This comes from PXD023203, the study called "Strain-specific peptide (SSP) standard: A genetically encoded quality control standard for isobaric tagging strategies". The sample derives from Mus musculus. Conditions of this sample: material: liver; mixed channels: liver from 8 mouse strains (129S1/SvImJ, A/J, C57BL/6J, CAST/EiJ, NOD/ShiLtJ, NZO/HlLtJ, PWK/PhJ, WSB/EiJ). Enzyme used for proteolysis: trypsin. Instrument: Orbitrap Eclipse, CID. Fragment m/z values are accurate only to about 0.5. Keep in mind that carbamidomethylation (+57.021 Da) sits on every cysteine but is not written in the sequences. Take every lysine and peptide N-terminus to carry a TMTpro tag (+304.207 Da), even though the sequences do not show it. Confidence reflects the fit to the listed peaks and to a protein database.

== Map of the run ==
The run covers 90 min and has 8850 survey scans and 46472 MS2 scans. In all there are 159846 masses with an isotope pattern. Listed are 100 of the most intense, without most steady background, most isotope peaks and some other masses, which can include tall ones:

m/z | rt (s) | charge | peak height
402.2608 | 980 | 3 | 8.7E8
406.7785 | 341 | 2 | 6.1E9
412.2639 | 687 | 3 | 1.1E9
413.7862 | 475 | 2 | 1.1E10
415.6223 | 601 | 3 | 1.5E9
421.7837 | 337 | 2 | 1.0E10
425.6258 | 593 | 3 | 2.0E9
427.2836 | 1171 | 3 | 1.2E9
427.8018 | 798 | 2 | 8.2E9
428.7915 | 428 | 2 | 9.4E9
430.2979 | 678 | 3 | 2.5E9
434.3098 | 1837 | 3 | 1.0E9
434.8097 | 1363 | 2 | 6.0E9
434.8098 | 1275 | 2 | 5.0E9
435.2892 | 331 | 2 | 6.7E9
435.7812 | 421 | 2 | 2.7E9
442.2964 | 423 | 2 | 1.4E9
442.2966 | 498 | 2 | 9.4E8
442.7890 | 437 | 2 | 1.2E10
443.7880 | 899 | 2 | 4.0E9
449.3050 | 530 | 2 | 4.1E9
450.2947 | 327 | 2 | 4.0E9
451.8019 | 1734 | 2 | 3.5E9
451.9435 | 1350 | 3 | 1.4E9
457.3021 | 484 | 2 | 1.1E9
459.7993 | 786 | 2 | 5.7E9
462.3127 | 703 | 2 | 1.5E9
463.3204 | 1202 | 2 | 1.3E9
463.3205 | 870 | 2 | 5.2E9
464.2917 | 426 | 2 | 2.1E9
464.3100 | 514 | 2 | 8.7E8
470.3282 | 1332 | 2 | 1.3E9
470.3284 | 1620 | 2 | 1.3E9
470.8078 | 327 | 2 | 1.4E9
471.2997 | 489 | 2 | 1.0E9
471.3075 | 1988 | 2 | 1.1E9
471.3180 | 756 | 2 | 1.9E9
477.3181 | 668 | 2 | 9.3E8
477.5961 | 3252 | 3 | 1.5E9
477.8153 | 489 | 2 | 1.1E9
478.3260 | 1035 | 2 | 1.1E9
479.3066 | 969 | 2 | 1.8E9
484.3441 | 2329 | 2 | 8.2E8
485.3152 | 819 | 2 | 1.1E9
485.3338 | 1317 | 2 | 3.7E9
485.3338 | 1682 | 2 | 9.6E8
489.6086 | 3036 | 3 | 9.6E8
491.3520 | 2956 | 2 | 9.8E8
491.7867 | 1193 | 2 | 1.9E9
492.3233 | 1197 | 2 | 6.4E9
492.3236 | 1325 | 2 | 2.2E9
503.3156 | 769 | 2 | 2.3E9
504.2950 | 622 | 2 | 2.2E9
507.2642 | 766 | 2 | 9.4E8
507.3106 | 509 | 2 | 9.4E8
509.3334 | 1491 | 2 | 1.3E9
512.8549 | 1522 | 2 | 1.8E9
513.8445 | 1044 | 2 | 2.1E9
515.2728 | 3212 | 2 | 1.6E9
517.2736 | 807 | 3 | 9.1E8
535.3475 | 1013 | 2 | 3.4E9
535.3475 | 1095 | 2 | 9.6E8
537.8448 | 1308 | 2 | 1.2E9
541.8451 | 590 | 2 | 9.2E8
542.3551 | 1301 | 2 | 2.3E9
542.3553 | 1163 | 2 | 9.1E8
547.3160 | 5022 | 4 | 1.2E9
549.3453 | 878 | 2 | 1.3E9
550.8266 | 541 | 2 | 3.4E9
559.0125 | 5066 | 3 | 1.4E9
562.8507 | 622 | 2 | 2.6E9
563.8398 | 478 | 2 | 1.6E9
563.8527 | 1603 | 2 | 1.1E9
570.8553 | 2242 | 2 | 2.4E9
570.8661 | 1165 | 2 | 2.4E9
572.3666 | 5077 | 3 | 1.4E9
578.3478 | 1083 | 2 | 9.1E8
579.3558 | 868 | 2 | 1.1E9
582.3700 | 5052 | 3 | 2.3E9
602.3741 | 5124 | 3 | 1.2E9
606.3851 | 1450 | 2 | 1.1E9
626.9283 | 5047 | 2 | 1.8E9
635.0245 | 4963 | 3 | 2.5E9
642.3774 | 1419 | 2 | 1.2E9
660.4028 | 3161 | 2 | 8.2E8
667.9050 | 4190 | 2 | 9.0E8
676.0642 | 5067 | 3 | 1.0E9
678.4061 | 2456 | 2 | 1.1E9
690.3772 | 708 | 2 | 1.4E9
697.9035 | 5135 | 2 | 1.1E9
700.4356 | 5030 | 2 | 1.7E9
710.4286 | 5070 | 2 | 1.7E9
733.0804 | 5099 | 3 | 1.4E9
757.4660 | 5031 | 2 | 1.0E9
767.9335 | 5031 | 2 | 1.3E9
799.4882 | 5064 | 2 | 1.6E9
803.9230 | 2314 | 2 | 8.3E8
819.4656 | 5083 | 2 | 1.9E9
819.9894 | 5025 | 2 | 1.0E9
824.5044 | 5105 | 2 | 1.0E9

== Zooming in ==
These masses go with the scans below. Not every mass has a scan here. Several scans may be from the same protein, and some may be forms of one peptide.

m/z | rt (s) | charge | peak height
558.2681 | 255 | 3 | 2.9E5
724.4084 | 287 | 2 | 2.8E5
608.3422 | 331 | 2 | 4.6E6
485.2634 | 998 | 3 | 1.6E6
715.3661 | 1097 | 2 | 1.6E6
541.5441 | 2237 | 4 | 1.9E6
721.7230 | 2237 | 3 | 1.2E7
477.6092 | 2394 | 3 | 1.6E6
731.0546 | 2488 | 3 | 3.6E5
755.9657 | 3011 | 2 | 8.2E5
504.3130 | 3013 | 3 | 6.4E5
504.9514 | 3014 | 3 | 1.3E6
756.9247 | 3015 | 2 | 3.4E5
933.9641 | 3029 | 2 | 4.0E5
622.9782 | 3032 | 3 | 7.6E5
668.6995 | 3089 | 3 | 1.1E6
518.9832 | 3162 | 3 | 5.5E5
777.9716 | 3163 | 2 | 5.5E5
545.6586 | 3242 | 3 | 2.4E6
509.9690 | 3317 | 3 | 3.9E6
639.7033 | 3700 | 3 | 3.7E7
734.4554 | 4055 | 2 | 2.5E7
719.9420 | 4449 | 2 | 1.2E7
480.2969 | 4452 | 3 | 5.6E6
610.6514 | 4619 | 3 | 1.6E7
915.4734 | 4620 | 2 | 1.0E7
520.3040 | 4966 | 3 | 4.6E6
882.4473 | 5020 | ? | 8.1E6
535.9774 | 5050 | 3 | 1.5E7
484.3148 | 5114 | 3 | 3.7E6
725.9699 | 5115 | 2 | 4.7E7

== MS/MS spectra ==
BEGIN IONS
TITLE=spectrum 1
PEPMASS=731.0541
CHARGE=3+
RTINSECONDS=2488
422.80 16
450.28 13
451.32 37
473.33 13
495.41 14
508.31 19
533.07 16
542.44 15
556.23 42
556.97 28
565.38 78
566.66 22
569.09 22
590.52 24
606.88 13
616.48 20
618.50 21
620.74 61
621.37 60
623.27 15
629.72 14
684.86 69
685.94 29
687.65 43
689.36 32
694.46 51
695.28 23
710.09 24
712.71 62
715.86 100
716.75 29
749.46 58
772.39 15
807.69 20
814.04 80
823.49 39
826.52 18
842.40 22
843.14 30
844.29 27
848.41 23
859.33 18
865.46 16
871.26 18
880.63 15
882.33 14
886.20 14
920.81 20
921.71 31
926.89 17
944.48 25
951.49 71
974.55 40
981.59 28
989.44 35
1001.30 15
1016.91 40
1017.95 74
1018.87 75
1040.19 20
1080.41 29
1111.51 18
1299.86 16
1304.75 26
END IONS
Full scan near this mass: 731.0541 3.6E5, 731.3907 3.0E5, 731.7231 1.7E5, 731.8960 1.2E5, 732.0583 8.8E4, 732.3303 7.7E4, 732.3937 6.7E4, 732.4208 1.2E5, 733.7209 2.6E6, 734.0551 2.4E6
Fragment matches:
b12++	814.04
y3	565.38
y6	951.49
b10++	684.86
b9++	620.74
b11++	749.46
y4	694.46
y10++	687.65
b8++	556.23
b7	974.55
y5	823.49
y1	451.32
b4	689.36
y7	1080.41
y4 isotope	695.28
b13++	842.40
y2	508.31
b14++	871.26
b8	1111.51
Top hit: GVEVT(fo)VGHEQEEGGK (strong)
From: Glutamine amidotransferase-like class 1 domain-containing protein 3, mitochondrial (Gatd3, Q9D172)

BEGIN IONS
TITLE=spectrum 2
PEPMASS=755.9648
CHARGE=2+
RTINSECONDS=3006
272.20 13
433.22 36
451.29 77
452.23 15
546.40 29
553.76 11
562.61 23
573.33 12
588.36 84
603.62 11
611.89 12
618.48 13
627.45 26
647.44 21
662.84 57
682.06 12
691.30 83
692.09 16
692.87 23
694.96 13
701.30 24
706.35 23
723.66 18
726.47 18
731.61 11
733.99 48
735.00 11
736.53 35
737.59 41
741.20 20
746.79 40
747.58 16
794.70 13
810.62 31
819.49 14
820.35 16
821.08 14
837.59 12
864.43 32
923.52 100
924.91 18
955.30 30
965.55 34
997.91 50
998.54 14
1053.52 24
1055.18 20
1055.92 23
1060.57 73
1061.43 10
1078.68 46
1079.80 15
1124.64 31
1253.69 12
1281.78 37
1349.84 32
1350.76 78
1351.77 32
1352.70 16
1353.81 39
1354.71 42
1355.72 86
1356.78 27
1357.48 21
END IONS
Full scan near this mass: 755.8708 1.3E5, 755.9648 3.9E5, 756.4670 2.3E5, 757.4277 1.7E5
Fragment matches:
b5	923.52
y2	588.36
y1	451.29
b6	1060.57
y6	1078.68
p-H2O++	746.79
b1	433.22
y5	965.55
y4	864.43
b2	546.40
y3	701.30
b3	647.44
y6 isotope	1079.80
y1 isotope	452.23
b6 isotope	1061.43
Top hit: QLTYIHK (very strong)
From: Peroxisomal carnitine O-octanoyltransferase (Crot, Q9DC50)

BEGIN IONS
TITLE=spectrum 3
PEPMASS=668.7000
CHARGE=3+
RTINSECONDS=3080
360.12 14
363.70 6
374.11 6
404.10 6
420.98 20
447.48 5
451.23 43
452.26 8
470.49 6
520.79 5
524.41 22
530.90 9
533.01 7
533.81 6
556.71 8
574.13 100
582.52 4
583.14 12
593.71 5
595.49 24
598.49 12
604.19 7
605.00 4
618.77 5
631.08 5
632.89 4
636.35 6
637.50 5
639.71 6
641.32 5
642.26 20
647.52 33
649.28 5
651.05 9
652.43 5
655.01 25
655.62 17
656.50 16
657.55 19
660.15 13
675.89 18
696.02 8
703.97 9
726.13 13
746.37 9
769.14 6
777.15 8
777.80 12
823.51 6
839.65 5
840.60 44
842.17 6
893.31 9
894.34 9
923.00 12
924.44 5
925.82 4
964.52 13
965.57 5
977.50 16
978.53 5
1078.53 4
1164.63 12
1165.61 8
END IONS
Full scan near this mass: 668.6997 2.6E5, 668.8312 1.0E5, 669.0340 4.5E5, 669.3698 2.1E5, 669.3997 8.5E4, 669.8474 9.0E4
Fragment matches:
b8-H2O++	574.13
y5	840.60
y1	451.23
a3	647.52
b7-H2O++	524.41
y5++	420.98
y3	655.62
b6	964.52
y2	598.49
b8	1164.63
b8++	583.14
b11++	703.97
b4	746.37
b5	893.31
b8 isotope	1165.61
y1 isotope	452.26
y6++	470.49
y5-NH3	823.51
y4++	363.70
b6 isotope	965.57
y7++	520.79
Top hit: QQNAFATVNAGM(ox)K (very strong)
From: Aldehyde oxidase 3 (Aox3, G3X982)

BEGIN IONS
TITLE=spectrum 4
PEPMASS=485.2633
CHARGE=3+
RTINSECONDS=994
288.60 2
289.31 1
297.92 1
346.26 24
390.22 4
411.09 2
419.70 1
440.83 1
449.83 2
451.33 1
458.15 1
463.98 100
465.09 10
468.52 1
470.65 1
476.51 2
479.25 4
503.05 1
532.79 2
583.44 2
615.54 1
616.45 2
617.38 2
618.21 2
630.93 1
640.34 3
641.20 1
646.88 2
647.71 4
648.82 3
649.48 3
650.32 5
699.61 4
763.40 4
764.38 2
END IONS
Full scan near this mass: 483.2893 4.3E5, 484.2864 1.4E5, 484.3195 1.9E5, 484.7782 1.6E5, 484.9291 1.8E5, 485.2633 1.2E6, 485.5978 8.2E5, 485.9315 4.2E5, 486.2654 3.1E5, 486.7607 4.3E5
Fragment matches:
b3++	346.26
y7	763.40
y4	390.22
b9++	640.34
b6++	532.79
y7 isotope	764.38
Top hit: RDDM(ox)LITGGR (very strong)
From: Aldehyde oxidase 3 (Aox3, G3X982)

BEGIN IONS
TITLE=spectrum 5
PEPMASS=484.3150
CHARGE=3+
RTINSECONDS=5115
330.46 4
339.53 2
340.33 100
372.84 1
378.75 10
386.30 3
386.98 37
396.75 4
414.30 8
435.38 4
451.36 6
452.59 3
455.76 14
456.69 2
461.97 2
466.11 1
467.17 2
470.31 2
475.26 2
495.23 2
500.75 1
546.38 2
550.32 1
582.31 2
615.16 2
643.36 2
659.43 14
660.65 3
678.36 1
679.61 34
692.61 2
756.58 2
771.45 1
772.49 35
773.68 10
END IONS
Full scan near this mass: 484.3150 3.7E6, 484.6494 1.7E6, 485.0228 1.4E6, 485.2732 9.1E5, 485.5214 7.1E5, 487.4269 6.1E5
Fragment matches:
y3++	340.33
b5++	386.98
b5	772.49
y3	679.61
b4	659.43
b5 isotope	773.68
y1	451.36
y4++	396.75
b4++	330.46
b6++	435.38
b3	546.38
b2	475.26
Top hit: GIAIIPMK (very strong)
From: Aldehyde oxidase 3 (Aox3, G3X982)

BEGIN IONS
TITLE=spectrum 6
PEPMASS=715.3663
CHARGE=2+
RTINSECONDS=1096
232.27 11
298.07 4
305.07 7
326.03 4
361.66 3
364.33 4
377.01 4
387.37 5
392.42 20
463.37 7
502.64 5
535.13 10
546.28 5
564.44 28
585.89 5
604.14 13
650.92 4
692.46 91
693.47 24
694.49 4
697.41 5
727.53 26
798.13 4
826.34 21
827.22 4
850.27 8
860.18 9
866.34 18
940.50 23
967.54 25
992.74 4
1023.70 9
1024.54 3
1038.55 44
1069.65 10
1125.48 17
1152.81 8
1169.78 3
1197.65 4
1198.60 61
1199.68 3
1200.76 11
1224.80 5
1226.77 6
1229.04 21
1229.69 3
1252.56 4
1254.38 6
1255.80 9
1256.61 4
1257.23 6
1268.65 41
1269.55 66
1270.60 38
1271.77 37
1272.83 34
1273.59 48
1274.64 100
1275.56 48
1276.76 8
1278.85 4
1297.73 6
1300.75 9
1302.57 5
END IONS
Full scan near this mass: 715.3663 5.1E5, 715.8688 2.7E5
Fragment matches:
b8	1198.60
y9	1038.55
b3	564.44
b4	727.53
y8	967.54
b6	940.50
b5	826.34
b1	392.42
y7	866.34
y5	604.14
y2	232.27
b7	1069.65
b9	1255.80
b2	463.37
b3-H2O	546.28
a1	364.33
b5 isotope	827.22
b9 isotope	1256.61
b8 isotope	1199.68
Top hit: SATYVNT(fo)EGR (strong)
From: NADH-ubiquinone oxidoreductase 75 kDa subunit, mitochondrial (Ndufs1, Q91VD9)

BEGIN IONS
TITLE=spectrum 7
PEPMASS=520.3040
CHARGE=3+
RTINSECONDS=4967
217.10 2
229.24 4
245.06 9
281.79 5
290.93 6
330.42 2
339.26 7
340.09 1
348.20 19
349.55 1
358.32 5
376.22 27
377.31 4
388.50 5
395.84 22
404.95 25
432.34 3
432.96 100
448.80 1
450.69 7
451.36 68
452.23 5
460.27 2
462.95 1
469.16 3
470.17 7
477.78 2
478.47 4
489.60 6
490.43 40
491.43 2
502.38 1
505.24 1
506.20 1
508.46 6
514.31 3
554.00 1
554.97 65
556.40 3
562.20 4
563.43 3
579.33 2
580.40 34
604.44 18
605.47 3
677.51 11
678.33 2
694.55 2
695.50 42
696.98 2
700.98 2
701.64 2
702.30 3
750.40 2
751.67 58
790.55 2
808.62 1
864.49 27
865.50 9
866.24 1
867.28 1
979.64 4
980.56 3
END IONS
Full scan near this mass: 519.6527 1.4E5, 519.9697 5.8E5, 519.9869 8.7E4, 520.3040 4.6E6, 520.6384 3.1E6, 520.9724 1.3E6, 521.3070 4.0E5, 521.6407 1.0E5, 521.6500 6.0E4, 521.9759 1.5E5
Fragment matches:
b5++	432.96
y1	451.36
b7++	554.97
b4	751.67
y3	695.50
b6++	490.43
y2	580.40
b5	864.49
b4++	376.22
y4++	404.95
y4-H2O++	395.84
y3++	348.20
b3	604.44
y3-H2O	677.51
b5 isotope	865.50
y1 isotope	452.23
b6	979.64
y5++	478.47
b6 isotope	980.56
b3 isotope	605.47
y3-H2O isotope	678.33
Top hit: GEIFLDEK (very strong)
From: Peroxiredoxin-like 2A (Prxl2a, Q9CYH2)

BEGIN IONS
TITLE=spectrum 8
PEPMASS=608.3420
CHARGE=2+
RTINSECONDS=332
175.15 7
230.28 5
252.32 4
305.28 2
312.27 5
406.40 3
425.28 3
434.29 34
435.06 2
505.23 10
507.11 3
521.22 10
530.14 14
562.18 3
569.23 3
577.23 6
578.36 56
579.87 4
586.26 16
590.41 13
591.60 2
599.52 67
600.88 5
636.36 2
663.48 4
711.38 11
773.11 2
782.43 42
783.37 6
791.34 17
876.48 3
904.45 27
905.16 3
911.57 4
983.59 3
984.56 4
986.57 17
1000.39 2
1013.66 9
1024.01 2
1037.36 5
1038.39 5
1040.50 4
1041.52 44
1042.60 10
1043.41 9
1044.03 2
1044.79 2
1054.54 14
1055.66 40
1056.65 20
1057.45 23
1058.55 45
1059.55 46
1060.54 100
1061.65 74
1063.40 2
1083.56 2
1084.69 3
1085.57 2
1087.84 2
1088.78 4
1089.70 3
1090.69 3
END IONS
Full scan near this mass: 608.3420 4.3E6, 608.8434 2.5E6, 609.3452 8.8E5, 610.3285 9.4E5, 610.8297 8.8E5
Fragment matches:
p-H2O++	599.52
b7	1041.52
y7	782.43
b1	434.29
b6	904.45
b5	791.34
y6	711.38
b2	505.23
b7++	521.22
b7 isotope	1042.60
y1	175.15
y7 isotope	783.37
y2	312.27
b3	562.18
a6	876.48
y3	425.28
y5-H2O	636.36
Top hit: EAGTQLHR (very strong)
From: Peroxisomal sarcosine oxidase (Pipox, Q9D826)

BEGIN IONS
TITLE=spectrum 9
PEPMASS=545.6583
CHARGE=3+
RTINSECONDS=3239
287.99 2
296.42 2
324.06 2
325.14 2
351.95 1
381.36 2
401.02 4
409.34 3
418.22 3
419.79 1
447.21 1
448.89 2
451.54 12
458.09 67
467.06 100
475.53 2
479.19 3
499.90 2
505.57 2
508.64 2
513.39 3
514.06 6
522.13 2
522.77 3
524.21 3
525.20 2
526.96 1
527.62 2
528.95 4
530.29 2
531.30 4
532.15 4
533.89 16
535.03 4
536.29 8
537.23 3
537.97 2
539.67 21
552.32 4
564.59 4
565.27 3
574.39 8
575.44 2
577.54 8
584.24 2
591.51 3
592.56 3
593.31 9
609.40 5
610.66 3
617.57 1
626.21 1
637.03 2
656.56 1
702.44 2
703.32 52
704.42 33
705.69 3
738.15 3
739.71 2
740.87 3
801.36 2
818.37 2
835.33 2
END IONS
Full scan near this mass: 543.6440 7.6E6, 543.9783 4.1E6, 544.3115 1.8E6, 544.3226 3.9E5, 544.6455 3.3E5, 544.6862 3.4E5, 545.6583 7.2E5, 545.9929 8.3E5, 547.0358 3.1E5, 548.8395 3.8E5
Fragment matches:
y6++	467.06
b4	703.32
p-H2O+++	539.67
y1	451.54
b9++	593.31
b3	574.39
y3	609.40
y7++	531.30
y2	552.32
y5++	418.22
b3 isotope	575.44
Top hit: GIVEPPEGTK (very strong)
From: Cytidine monophosphate-N-acetylneuraminic acid hydroxylase (Cmah, Q61419)

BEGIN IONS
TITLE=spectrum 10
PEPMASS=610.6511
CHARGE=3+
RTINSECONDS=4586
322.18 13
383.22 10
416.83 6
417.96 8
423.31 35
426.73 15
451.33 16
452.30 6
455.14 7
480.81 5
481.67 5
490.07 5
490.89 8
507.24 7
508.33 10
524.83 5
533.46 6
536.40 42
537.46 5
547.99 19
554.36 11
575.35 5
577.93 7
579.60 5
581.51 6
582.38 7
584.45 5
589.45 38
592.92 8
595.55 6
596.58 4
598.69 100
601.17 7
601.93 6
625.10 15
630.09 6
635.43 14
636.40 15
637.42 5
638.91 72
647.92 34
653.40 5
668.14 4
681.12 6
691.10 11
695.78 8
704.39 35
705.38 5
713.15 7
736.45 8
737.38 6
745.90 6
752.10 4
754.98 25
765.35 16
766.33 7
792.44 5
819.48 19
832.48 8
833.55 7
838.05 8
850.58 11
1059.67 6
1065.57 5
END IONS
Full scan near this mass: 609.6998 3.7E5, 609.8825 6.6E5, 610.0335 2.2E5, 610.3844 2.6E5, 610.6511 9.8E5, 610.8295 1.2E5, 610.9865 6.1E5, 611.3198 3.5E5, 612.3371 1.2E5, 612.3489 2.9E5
Fragment matches:
b8++	598.69
b9-H2O++	638.91
y4	536.40
y3	423.31
b10++	704.39
b9++	647.92
b11++	754.98
b7++	547.99
b12-H2O++	819.48
b4	765.35
b3	636.40
b5++	426.73
y5	635.43
y2	322.18
y7	850.58
b4++	383.22
y6	736.45
y7-H2O	832.48
b6++	490.89
b4 isotope	766.33
b2	507.24
y9++	533.46
b3 isotope	637.42
y4 isotope	537.46
y9	1065.57
Top hit: MAEESQNTVLTFR (very strong)
From: Aldehyde oxidase 3 (Aox3, G3X982)

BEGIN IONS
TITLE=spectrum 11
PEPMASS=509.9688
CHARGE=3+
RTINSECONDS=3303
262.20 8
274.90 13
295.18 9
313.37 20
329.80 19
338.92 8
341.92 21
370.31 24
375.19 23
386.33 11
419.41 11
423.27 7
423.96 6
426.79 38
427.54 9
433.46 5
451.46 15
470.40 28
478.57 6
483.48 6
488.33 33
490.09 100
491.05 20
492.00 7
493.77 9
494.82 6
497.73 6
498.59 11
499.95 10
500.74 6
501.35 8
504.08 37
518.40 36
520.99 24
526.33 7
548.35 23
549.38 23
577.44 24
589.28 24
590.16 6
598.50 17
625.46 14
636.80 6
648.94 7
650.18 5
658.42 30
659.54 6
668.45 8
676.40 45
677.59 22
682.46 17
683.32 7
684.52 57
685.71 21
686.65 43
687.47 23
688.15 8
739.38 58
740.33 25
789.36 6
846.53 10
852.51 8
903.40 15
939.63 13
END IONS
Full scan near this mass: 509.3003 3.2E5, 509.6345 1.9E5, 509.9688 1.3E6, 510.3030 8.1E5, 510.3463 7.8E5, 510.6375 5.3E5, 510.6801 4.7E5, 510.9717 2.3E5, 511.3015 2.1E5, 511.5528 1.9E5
Fragment matches:
y7	739.38
b4	676.40
y8++	426.79
p-H2O+++	504.08
b2	518.40
y4	488.33
b4-H2O	658.42
y9++	470.40
y7 isotope	740.33
y7++	370.31
b3	589.28
b8++	520.99
b9++	577.44
y3	375.19
y6++	341.92
y5++	313.37
y6	682.46
b7	903.40
y5	625.46
y9	939.63
b6	846.53
b2-NH3	501.35
b11-H2O++	668.45
y8	852.51
y2	262.20
y6 isotope	683.32
b3 isotope	590.16
b5	789.36
b6++	423.96
b4-H2O isotope	659.54
Top hit: NVASLGGHIISR (very strong)
From: Aldehyde oxidase 3 (Aox3, G3X982)

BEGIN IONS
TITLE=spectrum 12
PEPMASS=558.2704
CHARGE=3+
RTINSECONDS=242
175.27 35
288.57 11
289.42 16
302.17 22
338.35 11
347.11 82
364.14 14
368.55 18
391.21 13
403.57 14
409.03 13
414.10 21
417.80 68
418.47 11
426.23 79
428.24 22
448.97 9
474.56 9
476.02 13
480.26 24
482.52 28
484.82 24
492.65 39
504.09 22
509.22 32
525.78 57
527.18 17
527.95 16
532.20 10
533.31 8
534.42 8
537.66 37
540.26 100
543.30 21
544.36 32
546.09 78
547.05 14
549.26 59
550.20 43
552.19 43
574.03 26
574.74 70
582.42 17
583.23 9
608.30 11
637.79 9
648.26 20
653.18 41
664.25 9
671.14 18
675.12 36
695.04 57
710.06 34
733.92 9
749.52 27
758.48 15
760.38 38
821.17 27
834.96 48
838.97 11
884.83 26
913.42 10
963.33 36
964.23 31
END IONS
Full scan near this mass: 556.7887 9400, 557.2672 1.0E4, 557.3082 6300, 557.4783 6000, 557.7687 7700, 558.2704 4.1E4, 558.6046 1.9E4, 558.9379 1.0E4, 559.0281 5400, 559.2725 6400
Fragment matches:
y3	426.23
b7++	546.09
b8++	574.74
b6	963.33
y1	175.27
b6++	482.52
y8++	484.82
b3	648.26
y5	582.42
a1	391.21
Top hit: NNDGEEQGVHNR (very strong)
From: Golgi integral membrane protein 4 (Golim4, Q8BXA1)

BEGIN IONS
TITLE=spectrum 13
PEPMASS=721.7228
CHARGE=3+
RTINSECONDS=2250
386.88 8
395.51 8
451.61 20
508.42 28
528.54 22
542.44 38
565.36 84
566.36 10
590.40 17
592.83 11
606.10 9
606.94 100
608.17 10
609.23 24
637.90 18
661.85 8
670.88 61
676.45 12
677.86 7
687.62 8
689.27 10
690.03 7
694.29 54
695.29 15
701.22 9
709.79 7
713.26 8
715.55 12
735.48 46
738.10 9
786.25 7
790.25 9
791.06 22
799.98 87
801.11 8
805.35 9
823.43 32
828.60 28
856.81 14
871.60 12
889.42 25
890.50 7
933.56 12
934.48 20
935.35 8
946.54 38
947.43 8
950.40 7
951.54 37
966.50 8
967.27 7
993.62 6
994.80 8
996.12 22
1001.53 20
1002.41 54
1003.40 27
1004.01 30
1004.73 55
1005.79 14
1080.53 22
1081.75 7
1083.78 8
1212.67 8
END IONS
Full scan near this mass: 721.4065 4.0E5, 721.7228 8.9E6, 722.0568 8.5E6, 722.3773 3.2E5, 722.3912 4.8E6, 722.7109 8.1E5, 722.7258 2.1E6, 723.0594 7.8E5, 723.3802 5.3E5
Against scan 1, this peptide measures about 27.99 Da lighter. Shared peaks include that scan's b4, y2, y3, y4, y5, y6, y7 and y10++. Moved by the same mass, divided by the ion's charge: scan 1's b7 to 946.54, b8 to 1083.78, b8++ to 542.44, b9++ to 606.94, b10++ to 670.88.
Fragment matches:
b9++	606.94
b12++	799.98
y3	565.36
b10++	670.88
y4	694.29
b11++	735.48
b8++	542.44
b7	946.54
y6	951.54
y5	823.43
y2	508.42
b13++	828.60
b6	889.42
y8++	609.23
y7	1080.53
b12-H2O++	791.06
y6-NH3	934.48
y9++	637.90
b3	590.40
y4 isotope	695.29
b14++	856.81
b6-H2O	871.60
y6-H2O	933.56
y4-H2O	676.45
b4	689.27
y3 isotope	566.36
y11++	738.10
y5-H2O	805.35
y10++	687.62
b9	1212.67
b7 isotope	947.43
b8	1083.78
y6-NH3 isotope	935.35
b10-H2O++	661.85
b6 isotope	890.50
Top hit: GVEVTVGHEQEEGGK (very strong)
From: Glutamine amidotransferase-like class 1 domain-containing protein 3, mitochondrial (Gatd3, Q9D172)

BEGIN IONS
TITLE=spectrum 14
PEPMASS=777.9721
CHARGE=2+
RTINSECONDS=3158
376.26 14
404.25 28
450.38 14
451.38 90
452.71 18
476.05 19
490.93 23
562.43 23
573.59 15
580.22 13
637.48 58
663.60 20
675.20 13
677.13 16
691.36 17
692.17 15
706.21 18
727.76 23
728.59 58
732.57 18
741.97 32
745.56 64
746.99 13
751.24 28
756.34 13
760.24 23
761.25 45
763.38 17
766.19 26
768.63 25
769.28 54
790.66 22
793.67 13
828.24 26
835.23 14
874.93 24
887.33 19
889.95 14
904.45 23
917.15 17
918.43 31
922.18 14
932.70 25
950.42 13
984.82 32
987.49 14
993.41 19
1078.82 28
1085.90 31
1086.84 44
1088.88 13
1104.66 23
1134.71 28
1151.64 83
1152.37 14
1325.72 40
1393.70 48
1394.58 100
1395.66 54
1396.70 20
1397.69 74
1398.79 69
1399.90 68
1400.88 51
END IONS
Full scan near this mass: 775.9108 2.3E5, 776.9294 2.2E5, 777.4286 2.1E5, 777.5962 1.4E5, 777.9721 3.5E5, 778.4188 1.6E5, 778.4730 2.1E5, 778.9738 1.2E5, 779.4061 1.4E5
Fragment matches:
y1	451.38
y8	1151.64
y3	637.48
p-H2O++	769.28
b6	918.43
b1	404.25
y8-NH3	1134.71
b3	562.43
b8	1104.66
y6	993.41
b4	691.36
a1	376.26
b7-H2O	987.49
Top hit: VSAEVQSVK (very strong)
From: Macrophage scavenger receptor types I and II (Msr1, P30204)

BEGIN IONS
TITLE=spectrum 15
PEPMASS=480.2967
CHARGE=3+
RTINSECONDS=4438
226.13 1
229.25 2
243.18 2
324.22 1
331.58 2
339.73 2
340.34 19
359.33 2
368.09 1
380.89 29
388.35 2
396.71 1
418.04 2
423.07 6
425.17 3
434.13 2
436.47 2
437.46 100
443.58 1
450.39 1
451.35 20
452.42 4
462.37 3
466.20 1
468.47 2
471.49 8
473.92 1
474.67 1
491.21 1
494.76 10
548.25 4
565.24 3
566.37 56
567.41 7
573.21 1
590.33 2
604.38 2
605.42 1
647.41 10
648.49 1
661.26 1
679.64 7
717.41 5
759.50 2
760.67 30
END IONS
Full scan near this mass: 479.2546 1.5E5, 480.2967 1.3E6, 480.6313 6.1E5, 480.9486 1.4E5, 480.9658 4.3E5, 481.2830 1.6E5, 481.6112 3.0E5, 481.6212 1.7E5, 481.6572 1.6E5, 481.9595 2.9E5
Fragment matches:
b6++	437.46
y2	566.37
b5	760.67
b5++	380.89
y1	451.35
y3++	340.34
b7++	494.76
b4	647.41
y2 isotope	567.41
y1 isotope	452.42
y5++	425.17
b3	590.33
b4 isotope	648.49
Top hit: GEVGLLDK (very strong)
From: Peroxisomal sarcosine oxidase (Pipox, Q9D826)

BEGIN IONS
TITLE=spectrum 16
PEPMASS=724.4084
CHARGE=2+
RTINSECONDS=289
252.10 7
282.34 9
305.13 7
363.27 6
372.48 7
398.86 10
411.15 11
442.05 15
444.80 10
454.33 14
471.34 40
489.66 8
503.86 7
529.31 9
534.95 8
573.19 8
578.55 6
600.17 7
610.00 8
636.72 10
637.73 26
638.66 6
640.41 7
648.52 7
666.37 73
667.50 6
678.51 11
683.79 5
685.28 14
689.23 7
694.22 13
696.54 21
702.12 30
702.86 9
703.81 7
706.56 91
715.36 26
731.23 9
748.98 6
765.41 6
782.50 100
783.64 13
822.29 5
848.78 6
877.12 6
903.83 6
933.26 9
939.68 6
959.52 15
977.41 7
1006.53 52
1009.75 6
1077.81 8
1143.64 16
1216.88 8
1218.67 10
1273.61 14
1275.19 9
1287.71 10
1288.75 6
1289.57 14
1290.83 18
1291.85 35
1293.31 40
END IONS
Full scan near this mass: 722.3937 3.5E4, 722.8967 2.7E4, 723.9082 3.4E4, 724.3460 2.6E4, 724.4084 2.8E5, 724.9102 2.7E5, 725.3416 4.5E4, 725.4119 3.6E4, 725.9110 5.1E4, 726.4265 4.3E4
Fragment matches:
y7	782.50
b3	666.37
y9	1006.53
y4	471.34
p-H2O++	715.36
b1	442.05
b6-H2O	959.52
b9	1273.61
y6	685.28
y4-NH3	454.33
y7 isotope	783.64
b2	529.31
b6	977.41
b3-H2O	648.52
y9++	503.86
y7-NH3	765.41
Top hit: HSHPLTPAQR (very strong)
From: UDP-glucuronosyltransferase 3A2 (Ugt3a2, Q8JZZ0)

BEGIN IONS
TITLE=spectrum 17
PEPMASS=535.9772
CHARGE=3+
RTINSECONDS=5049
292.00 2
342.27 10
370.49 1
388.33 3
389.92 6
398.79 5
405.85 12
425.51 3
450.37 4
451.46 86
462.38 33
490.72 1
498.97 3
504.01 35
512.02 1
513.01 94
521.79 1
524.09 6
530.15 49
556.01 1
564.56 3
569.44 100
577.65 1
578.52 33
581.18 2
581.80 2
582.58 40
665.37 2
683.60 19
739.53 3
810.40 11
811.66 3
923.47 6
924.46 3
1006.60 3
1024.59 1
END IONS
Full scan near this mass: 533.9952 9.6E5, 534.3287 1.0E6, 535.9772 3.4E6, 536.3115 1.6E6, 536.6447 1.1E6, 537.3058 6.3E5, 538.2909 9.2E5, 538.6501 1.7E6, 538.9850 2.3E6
Fragment matches:
b8-H2O++	569.44
b7++	513.01
y1	451.46
p-H2O+++	530.15
y2	582.58
b7-H2O++	504.01
b8++	578.52
b6++	462.38
y3	683.60
b5++	405.85
b5	810.40
y3++	342.27
y4-H2O++	389.92
b6	923.47
y4++	398.79
b4	739.53
b7-H2O	1006.60
y5-H2O++	425.51
y6-H2O++	498.97
b6 isotope	924.46
b7	1024.59
Top hit: AESFALTMK (very strong)
From: UDP-glucuronosyltransferase 3A2 (Ugt3a2, Q8JZZ0)

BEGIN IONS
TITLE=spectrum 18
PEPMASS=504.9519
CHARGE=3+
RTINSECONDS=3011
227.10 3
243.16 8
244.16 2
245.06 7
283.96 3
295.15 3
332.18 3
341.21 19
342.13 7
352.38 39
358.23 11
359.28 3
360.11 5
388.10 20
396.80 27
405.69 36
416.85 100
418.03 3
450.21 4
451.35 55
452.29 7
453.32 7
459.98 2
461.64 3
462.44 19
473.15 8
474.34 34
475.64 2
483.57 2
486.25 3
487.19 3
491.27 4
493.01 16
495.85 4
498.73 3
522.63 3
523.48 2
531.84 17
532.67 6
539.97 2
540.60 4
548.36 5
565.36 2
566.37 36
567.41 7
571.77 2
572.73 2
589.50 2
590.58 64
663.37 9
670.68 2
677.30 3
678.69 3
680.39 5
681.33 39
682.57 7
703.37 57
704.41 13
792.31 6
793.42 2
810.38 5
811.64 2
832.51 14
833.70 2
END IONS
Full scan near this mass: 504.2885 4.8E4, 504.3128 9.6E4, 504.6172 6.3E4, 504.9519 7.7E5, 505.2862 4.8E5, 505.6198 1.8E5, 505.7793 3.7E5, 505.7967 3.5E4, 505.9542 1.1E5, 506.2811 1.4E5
Fragment matches:
b5++	416.85
b4	703.37
y1	451.35
y3	681.33
b4++	352.38
y4++	405.69
y2	566.37
b6++	474.34
y4-H2O++	396.80
y3++	341.21
b7++	531.84
b5	832.51
b4 isotope	704.41
y3-H2O	663.37
y2 isotope	567.41
y1 isotope	452.29
y4	810.38
b5 isotope	833.70
Top hit: IGIDEDDK (strong)
From: Bromodomain-containing protein 2 (Brd2, Q7JJ13)

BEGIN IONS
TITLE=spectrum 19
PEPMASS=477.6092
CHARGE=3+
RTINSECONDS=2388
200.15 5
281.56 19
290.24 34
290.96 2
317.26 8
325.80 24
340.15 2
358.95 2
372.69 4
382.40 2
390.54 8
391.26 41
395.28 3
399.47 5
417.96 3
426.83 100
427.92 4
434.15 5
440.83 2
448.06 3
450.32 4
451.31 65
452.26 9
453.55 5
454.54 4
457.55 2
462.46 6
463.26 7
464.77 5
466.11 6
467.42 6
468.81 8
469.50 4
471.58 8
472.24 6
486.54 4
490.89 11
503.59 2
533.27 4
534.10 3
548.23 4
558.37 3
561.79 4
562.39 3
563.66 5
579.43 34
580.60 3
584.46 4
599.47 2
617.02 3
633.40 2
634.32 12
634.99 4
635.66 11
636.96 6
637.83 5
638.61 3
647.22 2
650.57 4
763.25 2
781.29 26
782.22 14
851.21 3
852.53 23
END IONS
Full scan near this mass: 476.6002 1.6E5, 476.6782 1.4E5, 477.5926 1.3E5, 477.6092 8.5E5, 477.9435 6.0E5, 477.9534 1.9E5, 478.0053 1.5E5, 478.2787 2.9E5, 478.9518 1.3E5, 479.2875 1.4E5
Fragment matches:
b5++	426.83
y1	451.31
b4++	391.26
y2++	290.24
y2	579.43
b4	781.29
y3++	325.80
b5	852.53
b4 isotope	782.22
b3	634.32
b6++	490.89
y1 isotope	452.26
p-H2O+++	471.58
y2 isotope	580.60
Top hit: AEEFAQK (strong)
From: Trans-1,2-dihydrobenzene-1,2-diol dehydrogenase (Dhdh, Q9DBB8)

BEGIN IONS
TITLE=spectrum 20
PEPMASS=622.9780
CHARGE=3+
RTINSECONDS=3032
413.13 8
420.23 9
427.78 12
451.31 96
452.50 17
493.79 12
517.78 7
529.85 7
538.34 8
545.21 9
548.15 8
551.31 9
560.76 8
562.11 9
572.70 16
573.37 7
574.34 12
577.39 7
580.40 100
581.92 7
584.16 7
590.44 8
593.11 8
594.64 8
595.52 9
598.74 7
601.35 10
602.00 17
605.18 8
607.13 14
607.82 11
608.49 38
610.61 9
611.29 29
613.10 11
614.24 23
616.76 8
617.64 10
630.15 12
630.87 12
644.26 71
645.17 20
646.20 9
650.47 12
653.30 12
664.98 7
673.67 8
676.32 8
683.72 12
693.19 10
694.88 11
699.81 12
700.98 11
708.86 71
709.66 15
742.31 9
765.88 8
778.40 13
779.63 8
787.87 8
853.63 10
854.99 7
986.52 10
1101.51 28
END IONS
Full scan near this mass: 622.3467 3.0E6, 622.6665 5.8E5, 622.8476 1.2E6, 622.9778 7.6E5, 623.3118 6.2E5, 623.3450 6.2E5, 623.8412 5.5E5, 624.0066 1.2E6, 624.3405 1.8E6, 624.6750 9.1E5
Fragment matches:
y2	580.40
y1	451.31
b8++	644.26
b9++	708.86
b7	1101.51
y1 isotope	452.50
b6++	493.79
b3	653.30
y7++	607.82
b6	986.52
b5++	420.23
b7++	551.31
Top hit: GYQADM(ox)DWEK (very strong)
From: Aldehyde oxidase 3 (Aox3, G3X982)

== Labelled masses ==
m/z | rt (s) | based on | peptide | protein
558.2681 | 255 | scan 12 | NNDGEEQGVHNR | Golim4
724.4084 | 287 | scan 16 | HSHPLTPAQR | Ugt3a2
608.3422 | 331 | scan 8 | EAGTQLHR | Pipox
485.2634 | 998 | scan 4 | RDDM(ox)LITGGR | Aox3
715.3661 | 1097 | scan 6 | SATYVNT(fo)EGR | Ndufs1
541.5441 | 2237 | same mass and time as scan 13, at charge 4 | GVEVTVGHEQEEGGK | Gatd3
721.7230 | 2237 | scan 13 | GVEVTVGHEQEEGGK | Gatd3
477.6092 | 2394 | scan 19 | AEEFAQK | Dhdh
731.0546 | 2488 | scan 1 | GVEVT(fo)VGHEQEEGGK | Gatd3
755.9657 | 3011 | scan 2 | QLTYIHK | Crot
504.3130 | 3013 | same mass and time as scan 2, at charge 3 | QLTYIHK | Crot
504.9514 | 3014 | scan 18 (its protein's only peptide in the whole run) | IGIDEDDK | Brd2 (rests on one peptide)
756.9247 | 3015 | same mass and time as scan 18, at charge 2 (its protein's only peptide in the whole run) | IGIDEDDK | Brd2 (rests on one peptide)
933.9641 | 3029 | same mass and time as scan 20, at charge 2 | GYQADM(ox)DWEK | Aox3
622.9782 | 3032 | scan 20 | GYQADM(ox)DWEK | Aox3
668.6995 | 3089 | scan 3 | QQNAFATVNAGM(ox)K | Aox3
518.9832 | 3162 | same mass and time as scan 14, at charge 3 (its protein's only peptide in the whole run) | VSAEVQSVK | Msr1 (rests on one peptide)
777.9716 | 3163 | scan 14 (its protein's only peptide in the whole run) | VSAEVQSVK | Msr1 (rests on one peptide)
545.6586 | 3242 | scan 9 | GIVEPPEGTK | Cmah
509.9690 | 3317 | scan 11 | NVASLGGHIISR | Aox3
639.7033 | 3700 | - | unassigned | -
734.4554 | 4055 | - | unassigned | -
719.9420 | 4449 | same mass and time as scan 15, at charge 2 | GEVGLLDK | Pipox
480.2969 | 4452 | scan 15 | GEVGLLDK | Pipox
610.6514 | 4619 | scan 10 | MAEESQNTVLTFR | Aox3
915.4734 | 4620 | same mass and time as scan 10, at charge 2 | MAEESQNTVLTFR | Aox3
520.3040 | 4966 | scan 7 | GEIFLDEK | Prxl2a
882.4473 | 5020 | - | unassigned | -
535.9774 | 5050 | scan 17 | AESFALTMK | Ugt3a2
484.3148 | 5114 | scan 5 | GIAIIPMK | Aox3
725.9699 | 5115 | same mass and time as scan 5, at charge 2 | GIAIIPMK | Aox3

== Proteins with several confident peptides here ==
- Scans 3, 4, 5, 10, 11 and 20: 6 peptides of Aldehyde oxidase 3 (Aox3, G3X982). These scans cover residues 225-237, 351-362, 434-446, 835-844, 1002-1009 and 1140-1149 of its 1335 residues.
- Scans 8 and 15: 2 peptides of Peroxisomal sarcosine oxidase (Pipox, Q9D826). These scans cover residues 81-88 and 137-144 of its 390 residues.
- Scans 16 and 17: 2 peptides of UDP-glucuronosyltransferase 3A2 (Ugt3a2, Q8JZZ0). These scans cover residues 417-425 and 445-454 of its 523 residues.